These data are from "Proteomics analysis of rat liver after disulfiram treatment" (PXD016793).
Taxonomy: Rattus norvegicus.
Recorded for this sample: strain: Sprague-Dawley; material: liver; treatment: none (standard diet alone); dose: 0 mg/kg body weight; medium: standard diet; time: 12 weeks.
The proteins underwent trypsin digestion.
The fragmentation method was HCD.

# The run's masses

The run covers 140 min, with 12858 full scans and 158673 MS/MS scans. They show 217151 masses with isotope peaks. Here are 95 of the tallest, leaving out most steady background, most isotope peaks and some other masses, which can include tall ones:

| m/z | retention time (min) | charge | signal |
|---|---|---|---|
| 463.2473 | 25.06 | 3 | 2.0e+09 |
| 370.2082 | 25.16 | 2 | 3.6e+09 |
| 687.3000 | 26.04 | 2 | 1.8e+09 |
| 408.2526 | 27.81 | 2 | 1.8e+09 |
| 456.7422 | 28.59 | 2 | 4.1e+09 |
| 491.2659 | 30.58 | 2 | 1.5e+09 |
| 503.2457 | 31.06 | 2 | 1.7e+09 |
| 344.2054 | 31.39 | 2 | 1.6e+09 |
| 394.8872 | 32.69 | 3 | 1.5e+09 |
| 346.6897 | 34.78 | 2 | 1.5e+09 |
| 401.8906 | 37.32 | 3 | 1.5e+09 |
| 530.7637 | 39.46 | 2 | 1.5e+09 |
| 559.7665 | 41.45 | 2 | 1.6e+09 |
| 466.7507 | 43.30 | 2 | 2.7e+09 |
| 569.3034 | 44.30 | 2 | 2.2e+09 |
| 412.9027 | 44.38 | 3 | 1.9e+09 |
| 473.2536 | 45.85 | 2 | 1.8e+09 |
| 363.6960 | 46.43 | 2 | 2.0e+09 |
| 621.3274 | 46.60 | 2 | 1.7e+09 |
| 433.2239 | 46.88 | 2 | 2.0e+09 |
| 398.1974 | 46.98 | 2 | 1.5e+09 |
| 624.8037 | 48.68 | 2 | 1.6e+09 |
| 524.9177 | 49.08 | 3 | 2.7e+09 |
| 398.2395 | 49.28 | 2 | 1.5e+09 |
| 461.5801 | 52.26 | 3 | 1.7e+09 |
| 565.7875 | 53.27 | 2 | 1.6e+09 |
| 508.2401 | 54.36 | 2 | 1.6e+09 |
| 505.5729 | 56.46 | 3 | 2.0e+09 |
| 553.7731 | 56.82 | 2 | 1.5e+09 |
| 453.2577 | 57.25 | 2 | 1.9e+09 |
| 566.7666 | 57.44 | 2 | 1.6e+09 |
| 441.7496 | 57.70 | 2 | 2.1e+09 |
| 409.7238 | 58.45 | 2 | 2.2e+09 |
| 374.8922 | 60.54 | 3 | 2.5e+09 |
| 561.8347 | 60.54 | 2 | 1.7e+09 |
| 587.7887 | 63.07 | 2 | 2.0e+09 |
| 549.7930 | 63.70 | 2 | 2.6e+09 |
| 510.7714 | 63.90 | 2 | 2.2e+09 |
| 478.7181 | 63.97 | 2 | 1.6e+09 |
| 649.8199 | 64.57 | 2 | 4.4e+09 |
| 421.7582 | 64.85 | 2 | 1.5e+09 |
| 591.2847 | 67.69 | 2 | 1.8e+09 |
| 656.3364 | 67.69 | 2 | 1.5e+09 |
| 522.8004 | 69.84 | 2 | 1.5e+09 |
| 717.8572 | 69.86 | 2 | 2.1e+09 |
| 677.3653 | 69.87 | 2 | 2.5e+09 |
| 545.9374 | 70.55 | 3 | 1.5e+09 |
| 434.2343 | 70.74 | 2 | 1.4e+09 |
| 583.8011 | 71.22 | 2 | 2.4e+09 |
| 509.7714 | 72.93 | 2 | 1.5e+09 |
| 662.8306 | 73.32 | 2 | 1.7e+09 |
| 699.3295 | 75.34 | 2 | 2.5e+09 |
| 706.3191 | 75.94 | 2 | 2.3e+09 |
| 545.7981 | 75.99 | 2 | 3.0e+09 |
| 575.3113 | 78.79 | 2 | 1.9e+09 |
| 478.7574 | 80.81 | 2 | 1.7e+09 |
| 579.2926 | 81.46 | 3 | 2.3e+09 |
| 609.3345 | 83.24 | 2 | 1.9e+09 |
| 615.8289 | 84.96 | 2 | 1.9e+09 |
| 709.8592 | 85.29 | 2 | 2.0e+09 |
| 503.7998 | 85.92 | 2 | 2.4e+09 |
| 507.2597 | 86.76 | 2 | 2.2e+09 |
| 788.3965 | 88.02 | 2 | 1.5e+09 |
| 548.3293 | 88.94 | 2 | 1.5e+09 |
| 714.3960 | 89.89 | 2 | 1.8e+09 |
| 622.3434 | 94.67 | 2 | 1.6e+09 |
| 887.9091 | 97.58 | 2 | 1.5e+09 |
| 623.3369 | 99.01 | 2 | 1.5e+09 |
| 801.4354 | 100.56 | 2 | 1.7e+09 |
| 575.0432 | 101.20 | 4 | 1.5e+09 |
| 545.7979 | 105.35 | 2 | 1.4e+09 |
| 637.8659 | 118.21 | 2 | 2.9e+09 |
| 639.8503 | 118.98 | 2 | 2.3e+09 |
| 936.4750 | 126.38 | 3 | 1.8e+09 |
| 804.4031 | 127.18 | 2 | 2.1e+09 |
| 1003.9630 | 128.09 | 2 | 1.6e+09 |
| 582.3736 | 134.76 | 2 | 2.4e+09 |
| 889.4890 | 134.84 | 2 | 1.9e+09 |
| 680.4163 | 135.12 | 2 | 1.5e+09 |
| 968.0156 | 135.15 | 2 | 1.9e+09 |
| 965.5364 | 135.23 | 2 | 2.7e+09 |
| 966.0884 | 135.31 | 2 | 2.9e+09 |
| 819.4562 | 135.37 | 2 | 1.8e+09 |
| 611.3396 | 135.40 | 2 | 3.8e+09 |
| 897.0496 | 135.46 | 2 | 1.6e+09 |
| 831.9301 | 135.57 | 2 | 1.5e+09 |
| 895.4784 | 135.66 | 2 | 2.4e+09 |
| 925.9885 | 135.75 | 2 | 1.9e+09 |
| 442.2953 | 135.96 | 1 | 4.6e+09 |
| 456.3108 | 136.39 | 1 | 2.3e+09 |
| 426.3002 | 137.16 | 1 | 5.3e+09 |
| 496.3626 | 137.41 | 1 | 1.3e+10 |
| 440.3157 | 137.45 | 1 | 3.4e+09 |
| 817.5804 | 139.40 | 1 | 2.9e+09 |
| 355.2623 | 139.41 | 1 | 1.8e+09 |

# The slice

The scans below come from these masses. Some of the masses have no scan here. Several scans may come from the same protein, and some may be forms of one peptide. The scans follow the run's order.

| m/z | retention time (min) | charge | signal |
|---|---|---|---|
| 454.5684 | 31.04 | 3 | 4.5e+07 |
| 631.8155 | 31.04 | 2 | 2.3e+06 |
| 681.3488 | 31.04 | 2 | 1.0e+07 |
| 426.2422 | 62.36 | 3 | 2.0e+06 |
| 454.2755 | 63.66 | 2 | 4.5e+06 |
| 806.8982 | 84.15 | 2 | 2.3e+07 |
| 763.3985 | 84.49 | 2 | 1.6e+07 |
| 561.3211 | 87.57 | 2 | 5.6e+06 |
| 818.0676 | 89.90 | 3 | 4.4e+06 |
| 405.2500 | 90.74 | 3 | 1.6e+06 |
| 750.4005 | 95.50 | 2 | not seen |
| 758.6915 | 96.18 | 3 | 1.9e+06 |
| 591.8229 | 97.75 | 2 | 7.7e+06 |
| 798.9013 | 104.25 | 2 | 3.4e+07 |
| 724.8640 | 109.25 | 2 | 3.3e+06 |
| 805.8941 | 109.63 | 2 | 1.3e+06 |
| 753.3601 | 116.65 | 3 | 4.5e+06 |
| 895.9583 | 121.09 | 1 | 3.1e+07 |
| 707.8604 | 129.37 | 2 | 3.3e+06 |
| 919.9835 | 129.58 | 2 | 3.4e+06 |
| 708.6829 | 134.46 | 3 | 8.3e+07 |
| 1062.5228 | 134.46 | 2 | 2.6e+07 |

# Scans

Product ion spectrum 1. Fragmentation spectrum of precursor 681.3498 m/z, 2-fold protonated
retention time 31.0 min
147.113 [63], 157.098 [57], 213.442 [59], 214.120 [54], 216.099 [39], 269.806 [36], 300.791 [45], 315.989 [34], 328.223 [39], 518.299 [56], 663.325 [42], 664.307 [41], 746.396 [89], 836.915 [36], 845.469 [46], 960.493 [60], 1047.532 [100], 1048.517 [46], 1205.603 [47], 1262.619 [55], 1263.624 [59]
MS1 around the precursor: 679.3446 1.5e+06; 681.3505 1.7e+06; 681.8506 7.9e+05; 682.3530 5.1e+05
Ion assignments: y1 at 147.113 | b2 at 157.098 | b3 at 214.120 | int. GGT at 216.099 | y4 at 518.299 | y6 at 746.396 | y7 at 845.469 | y8 at 960.493 | y9 at 1047.532 | y11 at 1205.603 | y12 at 1262.619 | y12 isotope at 1263.624
Proposed peptide: VGGTSDVEVNEKK
Match confidence: 0.99
Runners-up: nothing close
Protein: 60 kDa heat shock protein, mitochondrial (Hspd1, P63039)

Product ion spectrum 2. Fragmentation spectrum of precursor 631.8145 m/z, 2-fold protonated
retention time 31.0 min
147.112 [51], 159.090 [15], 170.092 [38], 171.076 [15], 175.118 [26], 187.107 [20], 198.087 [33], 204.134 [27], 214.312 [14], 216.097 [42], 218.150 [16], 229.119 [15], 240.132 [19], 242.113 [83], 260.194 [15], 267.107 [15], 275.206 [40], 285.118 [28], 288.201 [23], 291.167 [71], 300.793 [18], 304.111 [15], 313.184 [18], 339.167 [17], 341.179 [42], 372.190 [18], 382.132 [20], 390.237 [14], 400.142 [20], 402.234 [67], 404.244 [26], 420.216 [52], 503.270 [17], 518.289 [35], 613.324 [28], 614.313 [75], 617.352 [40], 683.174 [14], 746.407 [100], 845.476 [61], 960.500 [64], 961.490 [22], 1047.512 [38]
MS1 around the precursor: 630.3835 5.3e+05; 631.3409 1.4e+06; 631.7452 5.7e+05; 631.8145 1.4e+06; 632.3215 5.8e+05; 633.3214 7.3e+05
Against scan 1, the neutral mass is about 99.07 Da lighter. The two peak together, so the shorter may have broken off the longer in the ion source. Shared peaks include that scan's y1, y4, y6, y7, y8 and y9.
Ion assignments: y1 at 147.112 | b3-H2O at 198.087 | b3 at 216.097 | int. VE at 229.119 | y2 at 275.206 | b4-H2O at 285.118 | int. TSD at 304.111 | b5-H2O at 400.142 | y3 at 404.244 | y4 at 518.289 | y5 at 617.352 | y6 at 746.407 | y7 at 845.476 | y8 at 960.500 | y9 at 1047.512
Proposed peptide: GGTSDVEVNEKK
Match confidence: 0.99
Runners-up: nothing close
Protein: 60 kDa heat shock protein, mitochondrial (Hspd1, P63039)

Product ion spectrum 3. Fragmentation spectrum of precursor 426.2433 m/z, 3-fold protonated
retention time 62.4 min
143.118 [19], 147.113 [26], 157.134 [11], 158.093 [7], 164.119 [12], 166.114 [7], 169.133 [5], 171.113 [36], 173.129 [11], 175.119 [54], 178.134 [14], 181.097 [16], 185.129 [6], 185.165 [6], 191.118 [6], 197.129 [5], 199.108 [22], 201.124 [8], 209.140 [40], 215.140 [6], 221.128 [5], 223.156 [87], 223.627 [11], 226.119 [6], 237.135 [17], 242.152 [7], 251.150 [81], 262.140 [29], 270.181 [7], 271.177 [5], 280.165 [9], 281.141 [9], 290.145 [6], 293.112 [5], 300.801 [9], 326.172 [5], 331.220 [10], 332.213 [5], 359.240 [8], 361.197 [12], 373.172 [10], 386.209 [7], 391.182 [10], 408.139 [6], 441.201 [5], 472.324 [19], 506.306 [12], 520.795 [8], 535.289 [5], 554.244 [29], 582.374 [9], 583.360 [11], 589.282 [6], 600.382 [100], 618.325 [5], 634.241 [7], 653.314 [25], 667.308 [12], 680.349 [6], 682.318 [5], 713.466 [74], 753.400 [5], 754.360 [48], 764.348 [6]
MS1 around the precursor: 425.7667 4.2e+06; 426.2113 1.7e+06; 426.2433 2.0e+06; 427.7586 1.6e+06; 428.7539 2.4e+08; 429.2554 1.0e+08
Ion assignments: y1-NH3 at 158.093 | y2++ at 166.114 | y1 at 175.119 | a2 at 209.140 | y3++ at 223.627 | b2 at 237.135 | y4++ at 281.141 | y2 at 331.220 | y6++ at 386.209 | b5 at 506.306 | y9++ at 520.795 | y6-H2O at 753.400
Proposed peptide: HVLGVPLDDRR
Match confidence: 0.99
Runners-up: nothing close
Protein: Solute carrier family 2, facilitated glucose transporter member 2 (Slc2a2, P12336)

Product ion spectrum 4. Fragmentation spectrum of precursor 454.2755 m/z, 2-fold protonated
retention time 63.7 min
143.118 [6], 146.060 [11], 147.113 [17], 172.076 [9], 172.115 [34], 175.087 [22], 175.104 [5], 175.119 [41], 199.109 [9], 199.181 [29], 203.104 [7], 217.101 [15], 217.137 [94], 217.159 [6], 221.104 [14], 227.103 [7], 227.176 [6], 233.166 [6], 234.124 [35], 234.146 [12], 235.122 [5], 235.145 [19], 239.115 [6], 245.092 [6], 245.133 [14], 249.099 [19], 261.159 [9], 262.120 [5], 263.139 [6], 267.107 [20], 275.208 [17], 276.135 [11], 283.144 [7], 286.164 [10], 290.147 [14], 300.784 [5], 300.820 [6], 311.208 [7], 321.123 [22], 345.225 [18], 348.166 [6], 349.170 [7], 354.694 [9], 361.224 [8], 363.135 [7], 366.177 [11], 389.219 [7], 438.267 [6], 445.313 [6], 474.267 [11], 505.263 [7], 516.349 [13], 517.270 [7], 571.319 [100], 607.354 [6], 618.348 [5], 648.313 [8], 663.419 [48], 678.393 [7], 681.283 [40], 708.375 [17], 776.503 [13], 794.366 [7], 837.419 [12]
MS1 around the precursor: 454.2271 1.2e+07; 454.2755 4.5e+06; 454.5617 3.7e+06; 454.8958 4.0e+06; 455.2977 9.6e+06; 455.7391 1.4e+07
Ion assignments: y1 at 147.113 | a2 at 217.137 | b2 at 245.133 | y2 at 275.208 | int. FAG at 276.135 | int. IFAG at 389.219 | y4 at 445.313 | y5 at 516.349 | y6 at 663.419 | y7 at 776.503
Proposed peptide: MIFAGIKK
Match confidence: 0.90
Runners-up: nothing close
Protein: Cytochrome c, somatic (Cycs, P62898) (or a close relative)

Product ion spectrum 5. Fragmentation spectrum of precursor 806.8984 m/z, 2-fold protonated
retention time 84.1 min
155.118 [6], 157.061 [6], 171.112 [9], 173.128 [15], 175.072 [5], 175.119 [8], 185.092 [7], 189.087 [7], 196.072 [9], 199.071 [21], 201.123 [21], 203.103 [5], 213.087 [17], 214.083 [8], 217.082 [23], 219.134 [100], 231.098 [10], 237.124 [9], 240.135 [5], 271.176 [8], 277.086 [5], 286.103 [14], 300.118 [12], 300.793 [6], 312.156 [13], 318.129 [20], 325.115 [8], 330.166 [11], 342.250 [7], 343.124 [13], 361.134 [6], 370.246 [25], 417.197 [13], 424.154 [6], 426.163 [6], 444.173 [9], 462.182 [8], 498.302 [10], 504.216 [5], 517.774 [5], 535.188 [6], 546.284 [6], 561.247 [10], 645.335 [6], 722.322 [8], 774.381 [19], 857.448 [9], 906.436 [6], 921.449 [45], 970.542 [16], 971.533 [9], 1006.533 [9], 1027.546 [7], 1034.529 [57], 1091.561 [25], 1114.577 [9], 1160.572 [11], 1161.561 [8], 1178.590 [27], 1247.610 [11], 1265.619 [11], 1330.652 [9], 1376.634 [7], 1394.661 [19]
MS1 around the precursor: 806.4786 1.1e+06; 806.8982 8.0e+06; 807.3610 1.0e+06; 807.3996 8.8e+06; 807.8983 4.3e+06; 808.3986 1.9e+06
Ion assignments: int. SS-H2O at 157.061 | int. AV at 171.112 | int. SS at 175.072 | int. SE-CO at 189.087 | int. SE-H2O at 199.071 | y2-H2O at 201.123 | int. ET-CO at 203.103 | int. ET-H2O at 213.087 | int. SE at 217.082 | y2 at 219.134 | int. ET at 231.098 | b3 at 271.176 | int. M(ox)E at 277.086 | int. SET-H2O at 300.118 | int. SET at 318.129 | y3-H2O at 330.166 | a4 at 342.250 | int. GSSE at 361.134 | b4 at 370.246 | y4-H2O at 417.197 | int. M(ox)EF at 424.154 | b5 at 498.302 | b9++ at 517.774 | b10++ at 546.284 | y6-H2O at 561.247 | b6 at 645.335 | b7 at 774.381 | b8-CH4SO at 857.448 | b8 at 921.449 | b9-CH4SO at 970.542 | a9 at 1006.533 | b9 at 1034.529 | b10 at 1091.561 | b11-H2O at 1160.572 | b11-NH3 at 1161.561 | b11 at 1178.590 | b12-H2O at 1247.610 | b12 at 1265.619 | b13-H2O at 1376.634 | b13 at 1394.661
Proposed peptide: KAAVQM(ox)EFLGSSETV
Match confidence: 0.99
Runners-up: nothing close
Protein: a variant or close relative of Solute carrier family 2, facilitated glucose transporter member 2 (Slc2a2, P12336)

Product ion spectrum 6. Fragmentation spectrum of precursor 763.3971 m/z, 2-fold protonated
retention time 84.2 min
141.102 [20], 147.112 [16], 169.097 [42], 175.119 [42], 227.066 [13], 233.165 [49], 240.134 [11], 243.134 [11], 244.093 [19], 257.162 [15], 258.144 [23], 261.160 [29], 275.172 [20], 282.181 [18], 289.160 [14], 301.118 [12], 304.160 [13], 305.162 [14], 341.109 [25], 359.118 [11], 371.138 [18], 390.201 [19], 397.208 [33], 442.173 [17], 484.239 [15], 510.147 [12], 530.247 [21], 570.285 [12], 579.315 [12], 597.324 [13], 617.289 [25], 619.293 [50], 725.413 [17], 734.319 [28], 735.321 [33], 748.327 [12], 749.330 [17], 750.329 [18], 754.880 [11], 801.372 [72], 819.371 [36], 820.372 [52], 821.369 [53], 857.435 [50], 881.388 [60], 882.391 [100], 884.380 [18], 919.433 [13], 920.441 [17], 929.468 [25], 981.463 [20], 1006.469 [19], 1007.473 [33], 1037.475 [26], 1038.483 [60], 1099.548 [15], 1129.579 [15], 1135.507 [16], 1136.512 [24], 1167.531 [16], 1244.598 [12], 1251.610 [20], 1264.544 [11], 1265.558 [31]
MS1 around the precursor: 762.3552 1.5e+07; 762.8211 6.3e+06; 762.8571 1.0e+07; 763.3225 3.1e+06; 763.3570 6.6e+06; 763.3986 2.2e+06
Ion assignments: a2 at 141.102 | y1 at 147.112 | b2 at 169.097 | y2-H2O at 257.162 | y2-NH3 at 258.144 | y2 at 275.172 | b3 at 282.181 | int. NED-H2O at 341.109 | int. NED at 359.118 | y3 at 390.201 | b4 at 397.208 | b5 at 484.239 | b6-H2O at 579.315 | b6 at 597.324 | b7 at 725.413 | parent-NH3++ at 754.880 | y7 at 801.372 | y8 at 929.468 | y10 at 1129.579 | y11 at 1244.598 | b12 at 1251.610
Proposed peptide: PALDSLKPANEDQK
Match confidence: 0.99
Runners-up: nothing close
Protein: 60 kDa heat shock protein, mitochondrial (Hspd1, P63039)

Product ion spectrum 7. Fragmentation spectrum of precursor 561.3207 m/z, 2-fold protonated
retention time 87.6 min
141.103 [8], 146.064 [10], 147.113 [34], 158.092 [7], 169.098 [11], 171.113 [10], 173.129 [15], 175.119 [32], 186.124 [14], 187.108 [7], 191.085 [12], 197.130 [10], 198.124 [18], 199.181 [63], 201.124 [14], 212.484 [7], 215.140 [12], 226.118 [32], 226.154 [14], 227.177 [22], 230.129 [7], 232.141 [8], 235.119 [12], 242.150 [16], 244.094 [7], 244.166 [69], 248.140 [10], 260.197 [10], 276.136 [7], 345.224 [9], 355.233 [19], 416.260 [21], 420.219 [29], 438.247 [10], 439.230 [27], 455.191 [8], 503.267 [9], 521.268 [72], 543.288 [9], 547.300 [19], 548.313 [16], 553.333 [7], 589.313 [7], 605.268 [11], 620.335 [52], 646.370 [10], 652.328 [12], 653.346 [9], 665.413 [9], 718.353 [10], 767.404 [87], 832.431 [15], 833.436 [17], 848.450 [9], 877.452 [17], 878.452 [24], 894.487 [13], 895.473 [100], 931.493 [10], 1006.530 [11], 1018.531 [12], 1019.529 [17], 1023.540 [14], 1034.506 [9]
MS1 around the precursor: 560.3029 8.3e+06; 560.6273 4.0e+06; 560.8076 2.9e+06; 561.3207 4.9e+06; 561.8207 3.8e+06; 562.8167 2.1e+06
Ion assignments: y1-NH3 at 158.092 | int. VT-CO at 173.129 | y1 at 175.119 | a2 at 199.181 | int. VT at 201.124 | b2 at 227.177 | int. LQ at 242.150 | int. QF-CO at 248.140 | int. QF at 276.136 | b3 at 355.233 | y4 at 420.219 | y8-H2O++ at 439.230 | y5 at 521.268 | y6 at 620.335 | y7 at 767.404 | y8-H2O at 877.452
Proposed peptide: LLQFVTGSTR
Match confidence: 0.70
Runners-up: LLQFVTGTSR (confidence 0.20)
Another sequence also explains some of the peaks.

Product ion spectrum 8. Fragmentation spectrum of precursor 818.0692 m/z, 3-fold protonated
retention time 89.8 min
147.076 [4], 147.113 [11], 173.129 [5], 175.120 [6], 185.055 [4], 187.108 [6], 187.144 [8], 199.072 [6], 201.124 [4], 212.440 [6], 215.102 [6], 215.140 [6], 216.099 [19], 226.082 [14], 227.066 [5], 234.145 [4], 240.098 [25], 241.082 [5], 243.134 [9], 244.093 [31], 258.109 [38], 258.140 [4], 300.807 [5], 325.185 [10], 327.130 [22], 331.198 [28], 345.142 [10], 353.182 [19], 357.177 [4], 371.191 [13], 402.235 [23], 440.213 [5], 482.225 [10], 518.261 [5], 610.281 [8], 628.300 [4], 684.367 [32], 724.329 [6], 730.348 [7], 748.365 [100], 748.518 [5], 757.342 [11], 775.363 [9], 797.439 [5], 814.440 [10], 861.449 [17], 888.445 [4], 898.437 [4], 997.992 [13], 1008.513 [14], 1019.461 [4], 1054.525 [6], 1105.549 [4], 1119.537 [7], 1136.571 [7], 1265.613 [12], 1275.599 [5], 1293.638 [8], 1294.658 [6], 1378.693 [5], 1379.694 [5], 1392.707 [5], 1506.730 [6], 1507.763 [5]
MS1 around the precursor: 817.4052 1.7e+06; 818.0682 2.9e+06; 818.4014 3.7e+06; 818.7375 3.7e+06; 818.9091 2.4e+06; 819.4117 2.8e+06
Ion assignments: none made
Proposed peptide: unassigned
Part of the spectrum fits: EQIEQFIPQM(ox)TAGK, 2+, precursor 818.40. Ions: y1 at 147.113 | b2 at 258.109 | b3 at 371.191 | y7 at 748.365 | b6 at 775.363 | y8 at 861.449 | b7 at 888.445 | y9 at 1008.513 | y10 at 1136.571 | y11 at 1265.613

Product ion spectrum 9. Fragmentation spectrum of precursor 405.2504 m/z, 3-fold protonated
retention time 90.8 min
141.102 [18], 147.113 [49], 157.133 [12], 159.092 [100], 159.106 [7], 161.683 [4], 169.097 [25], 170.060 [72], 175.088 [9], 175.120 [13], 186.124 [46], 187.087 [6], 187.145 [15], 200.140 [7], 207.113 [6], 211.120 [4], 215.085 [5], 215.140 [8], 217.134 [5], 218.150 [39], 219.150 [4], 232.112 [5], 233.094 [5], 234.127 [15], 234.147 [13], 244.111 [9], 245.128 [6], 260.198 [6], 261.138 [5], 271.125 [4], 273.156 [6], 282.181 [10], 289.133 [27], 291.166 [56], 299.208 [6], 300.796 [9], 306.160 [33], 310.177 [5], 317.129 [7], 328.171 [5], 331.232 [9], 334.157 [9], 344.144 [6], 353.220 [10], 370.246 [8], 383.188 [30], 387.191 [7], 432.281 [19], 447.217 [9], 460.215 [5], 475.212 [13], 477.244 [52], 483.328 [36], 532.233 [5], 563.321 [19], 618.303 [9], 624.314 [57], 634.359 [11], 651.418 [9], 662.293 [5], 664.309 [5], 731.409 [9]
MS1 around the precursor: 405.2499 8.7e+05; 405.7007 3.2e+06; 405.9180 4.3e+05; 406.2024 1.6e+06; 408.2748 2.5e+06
Ion assignments: y1 at 147.113 | a2 at 157.133 | y2-H2O at 200.140 | y2 at 218.150 | y5-H2O++ at 273.156 | b5-NH3++ at 282.181 | y3 at 331.232 | b3-NH3 at 353.220 | b3 at 370.246 | y4 at 432.281 | b4 at 483.328 | y5 at 563.321 | y6 at 634.359 | b6 at 651.418 | y7 at 731.409
Proposed peptide: ALK(cam)IPAMTIAK
Match confidence: 0.40
Runners-up: (cam)-ALKIPAMTIAK (confidence 0.35); other (confidence 0.25)
Too few site-determining ions to place the modification firmly.
Protein: 60 kDa heat shock protein, mitochondrial (Hspd1, P63039), if the peptide is right

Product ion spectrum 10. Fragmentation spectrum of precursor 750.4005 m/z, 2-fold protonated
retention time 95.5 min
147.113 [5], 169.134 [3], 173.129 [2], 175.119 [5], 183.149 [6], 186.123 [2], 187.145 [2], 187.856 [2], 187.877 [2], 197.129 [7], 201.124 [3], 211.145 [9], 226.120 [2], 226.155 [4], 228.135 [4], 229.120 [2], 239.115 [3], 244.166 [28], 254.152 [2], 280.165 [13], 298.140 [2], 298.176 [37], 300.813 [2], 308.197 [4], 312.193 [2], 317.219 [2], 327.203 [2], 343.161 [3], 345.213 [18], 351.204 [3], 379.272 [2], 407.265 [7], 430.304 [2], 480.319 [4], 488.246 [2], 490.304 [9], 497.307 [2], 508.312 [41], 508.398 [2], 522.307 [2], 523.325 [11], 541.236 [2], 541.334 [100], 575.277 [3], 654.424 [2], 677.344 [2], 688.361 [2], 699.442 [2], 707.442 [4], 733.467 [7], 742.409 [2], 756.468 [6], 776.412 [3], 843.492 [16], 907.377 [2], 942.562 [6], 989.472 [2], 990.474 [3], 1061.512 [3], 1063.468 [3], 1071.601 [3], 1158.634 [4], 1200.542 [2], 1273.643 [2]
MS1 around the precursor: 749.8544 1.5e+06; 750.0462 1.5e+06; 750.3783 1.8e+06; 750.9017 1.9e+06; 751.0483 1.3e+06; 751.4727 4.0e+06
Ion assignments: none made
Proposed peptide: not identified

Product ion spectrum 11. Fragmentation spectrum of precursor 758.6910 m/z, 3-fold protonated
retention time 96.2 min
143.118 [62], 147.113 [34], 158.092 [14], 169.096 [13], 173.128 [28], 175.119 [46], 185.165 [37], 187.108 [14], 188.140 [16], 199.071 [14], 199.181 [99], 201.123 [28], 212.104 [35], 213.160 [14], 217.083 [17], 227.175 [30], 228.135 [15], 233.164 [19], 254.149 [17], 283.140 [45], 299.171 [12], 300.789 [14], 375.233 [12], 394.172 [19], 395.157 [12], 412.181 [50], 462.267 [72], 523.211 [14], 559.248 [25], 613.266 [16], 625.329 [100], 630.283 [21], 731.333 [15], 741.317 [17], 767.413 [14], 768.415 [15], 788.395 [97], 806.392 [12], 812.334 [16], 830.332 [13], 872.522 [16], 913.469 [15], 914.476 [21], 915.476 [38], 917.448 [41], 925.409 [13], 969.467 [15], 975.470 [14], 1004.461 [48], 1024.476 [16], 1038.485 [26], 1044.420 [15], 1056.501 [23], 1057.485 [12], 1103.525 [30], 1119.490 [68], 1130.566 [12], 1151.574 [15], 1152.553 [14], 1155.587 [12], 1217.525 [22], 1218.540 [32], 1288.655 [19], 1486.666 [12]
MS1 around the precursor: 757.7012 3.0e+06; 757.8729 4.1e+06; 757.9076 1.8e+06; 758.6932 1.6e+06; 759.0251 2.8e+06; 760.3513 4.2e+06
Ion assignments: y1-NH3 at 158.092 | int. SV-H2O at 169.096 | int. SL-CO at 173.128 | y1 at 175.119 | int. SV at 187.108 | int. ES-H2O at 199.071 | a2 at 199.181 | int. SL at 201.123 | int. ES at 217.083 | b2 at 227.175 | y3 at 375.233 | y4 at 462.267 | y5 at 625.329 | y6 at 788.395 | y7 at 917.448 | b8 at 969.467 | y8 at 1004.461 | b9-H2O at 1038.485 | b9 at 1056.501 | y9 at 1119.490 | b10 at 1155.587 | y10 at 1218.540 | b13 at 1486.666
Proposed peptide: LITLHDM(ox)ESVDSEYYSSLR
Match confidence: 0.99
Runners-up: nothing close
Protein: E3 ubiquitin-protein ligase NEDD4 (Nedd4, Q62940)

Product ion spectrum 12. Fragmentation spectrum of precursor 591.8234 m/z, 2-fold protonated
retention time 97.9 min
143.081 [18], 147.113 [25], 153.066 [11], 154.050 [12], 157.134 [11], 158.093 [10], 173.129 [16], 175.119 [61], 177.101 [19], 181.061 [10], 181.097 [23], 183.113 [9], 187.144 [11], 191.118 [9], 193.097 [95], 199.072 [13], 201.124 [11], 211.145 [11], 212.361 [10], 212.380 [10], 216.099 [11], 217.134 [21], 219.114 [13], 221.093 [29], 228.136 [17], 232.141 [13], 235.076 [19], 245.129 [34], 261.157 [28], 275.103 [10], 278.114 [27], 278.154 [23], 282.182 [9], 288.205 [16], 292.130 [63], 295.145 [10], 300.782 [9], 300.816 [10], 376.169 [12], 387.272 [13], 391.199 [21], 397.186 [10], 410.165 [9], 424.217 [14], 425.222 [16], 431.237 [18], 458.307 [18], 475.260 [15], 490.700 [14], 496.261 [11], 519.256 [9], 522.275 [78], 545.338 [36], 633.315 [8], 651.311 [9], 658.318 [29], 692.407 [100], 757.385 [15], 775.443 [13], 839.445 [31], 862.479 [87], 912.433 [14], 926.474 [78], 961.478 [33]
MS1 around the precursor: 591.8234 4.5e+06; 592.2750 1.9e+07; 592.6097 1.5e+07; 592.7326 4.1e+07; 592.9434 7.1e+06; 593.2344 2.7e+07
Ion assignments: none made
Proposed peptide: unidentified
Part of the spectrum fits: YQVQSQENFEPFMK, 3+, precursor 592.28. Ions: y1 at 147.113 | y2 at 278.154 | b2 at 292.130 | b3 at 391.199 | y3 at 425.222 | b4 at 519.256 | y4 at 522.275 | y7 at 912.433

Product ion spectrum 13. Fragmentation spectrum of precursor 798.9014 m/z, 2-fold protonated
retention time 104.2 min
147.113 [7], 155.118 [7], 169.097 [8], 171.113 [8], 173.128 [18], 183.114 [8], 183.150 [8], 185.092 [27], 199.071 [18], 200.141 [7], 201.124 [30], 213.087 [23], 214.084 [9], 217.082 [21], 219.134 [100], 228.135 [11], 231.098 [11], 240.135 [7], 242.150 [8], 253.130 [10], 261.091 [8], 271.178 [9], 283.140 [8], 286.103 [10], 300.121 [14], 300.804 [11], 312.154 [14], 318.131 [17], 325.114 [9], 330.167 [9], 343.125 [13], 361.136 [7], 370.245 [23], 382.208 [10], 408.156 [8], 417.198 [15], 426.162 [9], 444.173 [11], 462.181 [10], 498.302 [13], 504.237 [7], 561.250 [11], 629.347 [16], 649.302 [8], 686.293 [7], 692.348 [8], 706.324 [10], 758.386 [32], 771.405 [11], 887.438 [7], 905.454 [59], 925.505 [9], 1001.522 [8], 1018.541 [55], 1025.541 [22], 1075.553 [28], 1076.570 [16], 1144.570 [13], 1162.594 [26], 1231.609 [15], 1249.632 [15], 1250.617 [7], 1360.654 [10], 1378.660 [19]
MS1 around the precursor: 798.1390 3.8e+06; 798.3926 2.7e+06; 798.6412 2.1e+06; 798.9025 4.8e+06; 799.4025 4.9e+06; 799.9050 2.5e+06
Against scan 5, this peptide measures about 15.99 Da lighter. The peaks in common include that scan's b3, b4, b5 and y2. Shifted by that mass: that scan's b6 to 629.347, b7 to 758.386, b8 to 905.454, b9 to 1018.541, b10 to 1075.553.
Ion assignments: int. AV at 171.113 | b2-NH3 at 183.114 | int. SE-H2O at 199.071 | b2 at 200.141 | y2-H2O at 201.124 | int. ET-H2O at 213.087 | int. SE at 217.082 | y2 at 219.134 | int. VQ at 228.135 | int. ET at 231.098 | int. AAV at 242.150 | int. ME at 261.091 | b3 at 271.178 | int. SET-H2O at 300.121 | int. SET at 318.131 | y3-H2O at 330.167 | int. GSSE at 361.136 | b4 at 370.245 | int. MEF at 408.156 | y4-H2O at 417.198 | b5 at 498.302 | y5-H2O at 504.237 | y6-H2O at 561.250 | b6 at 629.347 | y7 at 692.348 | b7 at 758.386 | b8-H2O at 887.438 | b8 at 905.454 | b9-NH3 at 1001.522 | b9 at 1018.541 | b10 at 1075.553 | b11-H2O at 1144.570 | b11 at 1162.594 | b12-H2O at 1231.609 | b12 at 1249.632 | b13-H2O at 1360.654 | b13 at 1378.660
Proposed peptide: KAAVQMEFLGSSETV
Match confidence: 0.99
Runners-up: nothing close
Protein: a variant or close relative of Solute carrier family 2, facilitated glucose transporter member 2 (Slc2a2, P12336)

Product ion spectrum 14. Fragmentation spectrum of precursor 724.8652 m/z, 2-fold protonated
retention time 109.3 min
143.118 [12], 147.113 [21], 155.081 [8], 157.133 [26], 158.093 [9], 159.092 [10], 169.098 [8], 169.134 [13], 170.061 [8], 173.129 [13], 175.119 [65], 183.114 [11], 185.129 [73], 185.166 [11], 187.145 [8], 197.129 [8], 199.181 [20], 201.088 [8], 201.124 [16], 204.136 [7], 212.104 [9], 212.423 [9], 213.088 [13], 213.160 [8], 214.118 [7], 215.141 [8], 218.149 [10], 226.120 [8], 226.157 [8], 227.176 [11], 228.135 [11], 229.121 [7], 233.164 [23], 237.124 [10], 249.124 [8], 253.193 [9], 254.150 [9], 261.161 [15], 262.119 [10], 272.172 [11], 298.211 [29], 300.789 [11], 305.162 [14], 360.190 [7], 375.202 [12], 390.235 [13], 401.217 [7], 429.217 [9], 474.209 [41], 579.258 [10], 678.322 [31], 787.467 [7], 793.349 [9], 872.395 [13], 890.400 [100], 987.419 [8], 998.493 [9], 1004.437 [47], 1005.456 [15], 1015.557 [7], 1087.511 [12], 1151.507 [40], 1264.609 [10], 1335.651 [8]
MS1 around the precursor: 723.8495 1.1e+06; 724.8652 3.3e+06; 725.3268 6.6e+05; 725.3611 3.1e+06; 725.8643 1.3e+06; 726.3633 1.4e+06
Ion assignments: a2 at 157.133 | y1-NH3 at 158.093 | W immonium at 159.092 | y1 at 175.119 | b2 at 185.129 | int. NP at 212.104 | int. PD at 213.088 | int. LF-CO at 233.164 | int. LF at 261.161 | int. FN at 262.119 | b3 at 298.211 | int. LFN at 375.202 | y3-H2O at 474.209 | y4 at 579.258 | y5 at 678.322 | y6 at 793.349 | y7-H2O at 872.395 | y7 at 890.400 | y8-NH3 at 987.419 | y8 at 1004.437 | y9 at 1151.507 | y10 at 1264.609 | y11 at 1335.651
Proposed peptide: LALFNPDVSW(ox)DR
Match confidence: 0.70
Runners-up: other (confidence 0.30)
Protein: Cytochrome c oxidase subunit NDUFA4 (Ndufa4, A6IDY9), if the peptide is right

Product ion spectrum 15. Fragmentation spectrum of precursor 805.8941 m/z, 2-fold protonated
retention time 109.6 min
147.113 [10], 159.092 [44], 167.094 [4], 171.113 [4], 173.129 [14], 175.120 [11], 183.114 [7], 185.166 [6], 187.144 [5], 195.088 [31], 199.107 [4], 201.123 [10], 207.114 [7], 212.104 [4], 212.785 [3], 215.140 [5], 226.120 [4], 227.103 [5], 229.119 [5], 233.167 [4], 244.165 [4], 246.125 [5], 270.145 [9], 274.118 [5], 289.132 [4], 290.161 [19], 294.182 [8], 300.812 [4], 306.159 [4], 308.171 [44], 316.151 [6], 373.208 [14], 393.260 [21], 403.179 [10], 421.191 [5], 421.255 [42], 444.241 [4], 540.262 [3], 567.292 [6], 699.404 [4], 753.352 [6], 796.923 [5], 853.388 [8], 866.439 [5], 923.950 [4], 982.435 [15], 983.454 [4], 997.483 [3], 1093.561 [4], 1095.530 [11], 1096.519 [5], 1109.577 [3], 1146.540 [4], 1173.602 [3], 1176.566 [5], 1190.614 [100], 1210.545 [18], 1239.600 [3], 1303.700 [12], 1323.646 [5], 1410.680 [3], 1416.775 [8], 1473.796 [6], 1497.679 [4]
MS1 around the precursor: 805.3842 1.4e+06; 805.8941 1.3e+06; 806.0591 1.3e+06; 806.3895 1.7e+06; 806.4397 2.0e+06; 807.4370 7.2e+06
Ion assignments: y1 at 147.113 | a2 at 173.129 | b2-H2O at 183.114 | b2 at 201.123 | b3-H2O at 270.145 | y2 at 294.182 | y7 at 853.388 | y8 at 982.435 | y9 at 1095.530 | y10 at 1210.545 | y11 at 1323.646 | y12 at 1410.680 | y13 at 1497.679
Proposed peptide: LSSLDLEEDSEVFK
Match confidence: 0.99
Runners-up: nothing close
Protein: PDZ and LIM domain protein 2 (Pdlim2, Q6AYD6)
Probable co-eluting peptide: HGLIPNLLGEGTYAR, 2+, precursor 805.94. Ions: y1 at 175.120 | b2 at 195.088 | b3 at 308.171 | b4 at 421.255 | y5 at 567.292 | y7 at 753.352 | y8 at 866.439 | y10 at 1093.561 | y11 at 1190.614 | y12 at 1303.700 | y13 at 1416.775

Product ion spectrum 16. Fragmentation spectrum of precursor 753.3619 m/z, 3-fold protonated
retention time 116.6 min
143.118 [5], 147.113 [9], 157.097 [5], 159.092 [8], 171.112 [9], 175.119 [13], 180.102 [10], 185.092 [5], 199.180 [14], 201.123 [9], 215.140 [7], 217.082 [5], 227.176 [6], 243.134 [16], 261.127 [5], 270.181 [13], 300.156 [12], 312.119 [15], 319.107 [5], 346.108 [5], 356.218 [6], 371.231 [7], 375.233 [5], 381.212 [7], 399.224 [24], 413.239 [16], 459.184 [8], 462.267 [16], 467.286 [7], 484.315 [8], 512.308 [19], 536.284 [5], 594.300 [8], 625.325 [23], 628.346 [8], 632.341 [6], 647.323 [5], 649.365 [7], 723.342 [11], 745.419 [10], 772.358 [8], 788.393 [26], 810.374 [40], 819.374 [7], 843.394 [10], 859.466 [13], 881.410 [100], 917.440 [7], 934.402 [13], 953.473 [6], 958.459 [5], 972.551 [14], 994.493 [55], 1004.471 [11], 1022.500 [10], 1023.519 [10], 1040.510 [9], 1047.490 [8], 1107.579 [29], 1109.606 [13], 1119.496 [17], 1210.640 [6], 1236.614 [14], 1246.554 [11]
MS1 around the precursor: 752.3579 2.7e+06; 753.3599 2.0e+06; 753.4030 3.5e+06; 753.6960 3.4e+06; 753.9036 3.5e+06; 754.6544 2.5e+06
Compared with scan 11, the neutral mass is about 15.99 Da lighter. Shared peaks include scan 11's y1, y3, y4, y5, y6, y7, y8 and y9. Shifted by that mass: that scan's b8 to 953.473, b9 to 1040.510.
Ion assignments: y1 at 175.119 | a2 at 199.180 | b2 at 227.176 | y3 at 375.233 | y4 at 462.267 | y5 at 625.325 | y6 at 788.393 | y7 at 917.440 | b8 at 953.473 | y8 at 1004.471 | b9-H2O at 1022.500 | b9 at 1040.510 | y9 at 1119.496
Proposed peptide: LITLHDMESVDSEYYSSLR
Match confidence: 0.99
Runners-up: nothing close
Protein: E3 ubiquitin-protein ligase NEDD4 (Nedd4, Q62940)
Probable co-eluting peptide: VGLELIASENFASR, 2+, precursor 753.40. Ions: b2 at 157.097 | b3 at 270.181 | b4 at 399.224 | b5 at 512.308 | y5 at 594.300 | y6 at 723.342 | y7 at 810.374 | y8 at 881.410 | y9 at 994.493 | y10 at 1107.579

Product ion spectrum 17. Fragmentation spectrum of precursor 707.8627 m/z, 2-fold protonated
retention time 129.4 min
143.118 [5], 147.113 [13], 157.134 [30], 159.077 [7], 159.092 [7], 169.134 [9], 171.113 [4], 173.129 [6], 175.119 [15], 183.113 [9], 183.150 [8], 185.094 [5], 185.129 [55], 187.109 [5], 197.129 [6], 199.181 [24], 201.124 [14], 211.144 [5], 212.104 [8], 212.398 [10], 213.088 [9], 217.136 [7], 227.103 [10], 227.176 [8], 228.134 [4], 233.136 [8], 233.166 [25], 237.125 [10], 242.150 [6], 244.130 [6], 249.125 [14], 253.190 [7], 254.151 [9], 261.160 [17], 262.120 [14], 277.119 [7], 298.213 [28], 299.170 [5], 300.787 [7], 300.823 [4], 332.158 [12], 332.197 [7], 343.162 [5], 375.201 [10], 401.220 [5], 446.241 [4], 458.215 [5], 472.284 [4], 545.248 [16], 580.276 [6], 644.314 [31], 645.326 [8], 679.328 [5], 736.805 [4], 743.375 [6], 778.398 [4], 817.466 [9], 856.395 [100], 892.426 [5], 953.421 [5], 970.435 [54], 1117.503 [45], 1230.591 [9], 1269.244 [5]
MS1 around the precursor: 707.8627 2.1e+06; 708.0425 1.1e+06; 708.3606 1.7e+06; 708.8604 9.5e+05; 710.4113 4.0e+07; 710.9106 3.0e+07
Ion assignments: a2 at 157.134 | W immonium at 159.092 | y1 at 175.119 | int. PD-CO at 185.094 | b2 at 185.129 | int. VS at 187.109 | int. NP at 212.104 | int. PD at 213.088 | int. LF-CO at 233.166 | int. LF at 261.160 | int. FN at 262.120 | b3 at 298.213 | int. ALF at 332.197 | int. LFN at 375.201 | int. ALFN at 446.241 | y3 at 458.215 | y4 at 545.248 | y5 at 644.314 | y7 at 856.395 | y8-NH3 at 953.421 | y8 at 970.435 | y9 at 1117.503 | y10 at 1230.591
Proposed peptide: LALFNPDVSWD(-h2o)R
Match confidence: 0.85
Runners-up: other (confidence 0.15)
Protein: Cytochrome c oxidase subunit NDUFA4 (Ndufa4, A6IDY9)

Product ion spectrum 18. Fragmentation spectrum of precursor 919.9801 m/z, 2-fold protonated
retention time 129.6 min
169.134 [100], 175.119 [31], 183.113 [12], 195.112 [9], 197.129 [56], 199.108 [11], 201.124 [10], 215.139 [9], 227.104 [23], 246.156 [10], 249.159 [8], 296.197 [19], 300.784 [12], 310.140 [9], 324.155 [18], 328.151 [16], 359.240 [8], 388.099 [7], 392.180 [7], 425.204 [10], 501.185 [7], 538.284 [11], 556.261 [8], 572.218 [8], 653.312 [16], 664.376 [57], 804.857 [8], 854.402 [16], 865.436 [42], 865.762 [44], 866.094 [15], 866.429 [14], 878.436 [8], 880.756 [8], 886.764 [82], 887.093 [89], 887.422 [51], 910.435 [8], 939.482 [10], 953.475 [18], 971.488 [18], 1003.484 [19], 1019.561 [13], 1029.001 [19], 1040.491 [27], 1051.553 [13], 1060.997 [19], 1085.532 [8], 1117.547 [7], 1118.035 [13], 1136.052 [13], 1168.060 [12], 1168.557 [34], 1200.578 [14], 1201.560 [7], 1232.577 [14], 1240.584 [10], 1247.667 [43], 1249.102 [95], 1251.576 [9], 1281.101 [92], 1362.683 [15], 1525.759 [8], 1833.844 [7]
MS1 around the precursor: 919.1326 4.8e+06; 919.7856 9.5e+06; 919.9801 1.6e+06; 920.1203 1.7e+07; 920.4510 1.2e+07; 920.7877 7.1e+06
Ion assignments: b2-H2O at 183.113 | b2 at 201.124 | b3-H2O at 296.197 | y12 at 1247.667 | y13 at 1362.683 | y14 at 1525.759
Proposed peptide: VTLYDPMSGVLTSVQTK
Match confidence: 0.90
Runners-up: nothing close
Protein: E3 ubiquitin-protein ligase NEDD4 (Nedd4, Q62940)

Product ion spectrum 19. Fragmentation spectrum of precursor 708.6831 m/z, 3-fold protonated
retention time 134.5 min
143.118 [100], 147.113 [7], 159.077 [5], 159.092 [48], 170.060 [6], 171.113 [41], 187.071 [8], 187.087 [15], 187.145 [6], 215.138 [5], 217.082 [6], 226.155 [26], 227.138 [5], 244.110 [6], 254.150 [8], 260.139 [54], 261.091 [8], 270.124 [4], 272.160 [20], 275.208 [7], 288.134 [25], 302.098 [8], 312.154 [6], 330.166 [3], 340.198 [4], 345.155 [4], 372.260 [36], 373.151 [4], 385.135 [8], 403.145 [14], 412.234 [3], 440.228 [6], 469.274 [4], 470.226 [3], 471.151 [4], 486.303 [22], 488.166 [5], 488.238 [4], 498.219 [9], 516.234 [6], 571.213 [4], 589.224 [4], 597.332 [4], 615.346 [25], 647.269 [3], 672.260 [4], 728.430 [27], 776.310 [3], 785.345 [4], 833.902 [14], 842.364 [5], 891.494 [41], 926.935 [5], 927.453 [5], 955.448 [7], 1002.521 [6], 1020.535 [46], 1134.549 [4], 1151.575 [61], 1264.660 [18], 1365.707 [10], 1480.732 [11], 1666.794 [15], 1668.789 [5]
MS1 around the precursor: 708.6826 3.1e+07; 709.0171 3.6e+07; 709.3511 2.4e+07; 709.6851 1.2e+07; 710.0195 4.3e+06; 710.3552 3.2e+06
Ion assignments: a2 at 143.118 | y1 at 147.113 | int. GE-CO at 159.077 | W immonium at 159.092 | b2 at 171.113 | int. GE at 187.071 | int. IT-CO at 187.145 | int. IT at 215.138 | int. DT at 217.082 | int. PK at 226.155 | b3-H2O at 254.150 | int. TW-CO at 260.139 | int. ME at 261.091 | int. TW-H2O at 270.124 | b3 at 272.160 | y2 at 275.208 | int. TW at 288.134 | int. GED at 302.098 | int. DTL-H2O at 312.154 | int. DTL at 330.166 | int. NPK at 340.198 | int. TWG at 345.155 | y3 at 372.260 | int. WGE at 373.151 | int. GEDT at 403.145 | b4-H2O at 440.228 | y4-NH3 at 469.274 | y4 at 486.303 | y5-H2O at 597.332 | y5 at 615.346 | y6 at 728.430 | y14++ at 833.902 | b8-H2O at 842.364 | y7 at 891.494 | y15++ at 926.935 | b9-H2O at 955.448 | y8-H2O at 1002.521 | y8 at 1020.535 | y9-NH3 at 1134.549 | y9 at 1151.575 | y10 at 1264.660 | y11 at 1365.707 | y12 at 1480.732 | y14 at 1666.794
Proposed peptide: GITWGEDTLMEYLENPKK
Match confidence: 0.99
Runners-up: nothing close
Protein: Cytochrome c, somatic (Cycs, P62898)

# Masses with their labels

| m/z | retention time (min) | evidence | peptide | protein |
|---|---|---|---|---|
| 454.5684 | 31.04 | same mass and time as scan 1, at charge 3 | VGGTSDVEVNEKK | Hspd1 |
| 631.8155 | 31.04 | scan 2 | GGTSDVEVNEKK | Hspd1 |
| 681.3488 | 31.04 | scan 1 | VGGTSDVEVNEKK | Hspd1 |
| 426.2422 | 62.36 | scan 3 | HVLGVPLDDRR | Slc2a2 |
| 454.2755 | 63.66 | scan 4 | MIFAGIKK | Cycs (or a close relative) |
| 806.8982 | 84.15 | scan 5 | KAAVQM(ox)EFLGSSETV | a variant or close relative of Slc2a2 |
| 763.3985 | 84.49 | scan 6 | PALDSLKPANEDQK | Hspd1 |
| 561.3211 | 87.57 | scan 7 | LLQFVTGSTR (uncertain) | - |
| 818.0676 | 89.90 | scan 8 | unknown | - |
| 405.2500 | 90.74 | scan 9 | ALK(cam)IPAMTIAK (only a guess) | Hspd1, if the peptide is right |
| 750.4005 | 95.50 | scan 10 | unknown | - |
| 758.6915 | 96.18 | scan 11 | LITLHDM(ox)ESVDSEYYSSLR | Nedd4 |
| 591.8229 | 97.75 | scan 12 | unknown | - |
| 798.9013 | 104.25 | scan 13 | KAAVQMEFLGSSETV | a variant or close relative of Slc2a2 |
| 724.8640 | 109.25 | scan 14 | LALFNPDVSW(ox)DR (uncertain) | Ndufa4, if the peptide is right |
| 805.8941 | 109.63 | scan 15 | LSSLDLEEDSEVFK | Pdlim2 |
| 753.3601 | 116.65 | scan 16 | LITLHDMESVDSEYYSSLR | Nedd4 |
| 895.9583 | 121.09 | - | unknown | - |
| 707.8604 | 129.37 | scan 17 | LALFNPDVSWD(-h2o)R | Ndufa4 |
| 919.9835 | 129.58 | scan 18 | VTLYDPMSGVLTSVQTK | Nedd4 |
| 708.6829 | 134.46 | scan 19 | GITWGEDTLMEYLENPKK | Cycs |
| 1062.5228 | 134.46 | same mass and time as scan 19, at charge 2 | GITWGEDTLMEYLENPKK | Cycs |

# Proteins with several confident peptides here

- Scans 1, 2 and 6: 3 peptides of 60 kDa heat shock protein, mitochondrial (Hspd1, P63039). These scans cover residues 406-418 and 449-462 of its 573 residues. Scan 9 may belong here too.
- Scans 3, 5 and 13: 2 peptides of Solute carrier family 2, facilitated glucose transporter member 2 (Slc2a2, P12336) or of its close relatives.
- Scans 4 and 19: 2 peptides of Cytochrome c, somatic (Cycs, P62898). These scans cover residues 57-74 and 81-88 of its 105 residues. 1 of the peptides could also come from a close relative.
- Scans 11, 16 and 18: 2 peptides of E3 ubiquitin-protein ligase NEDD4 (Nedd4, Q62940). These scans cover residues 102-118 and 655-673 of its 887 residues.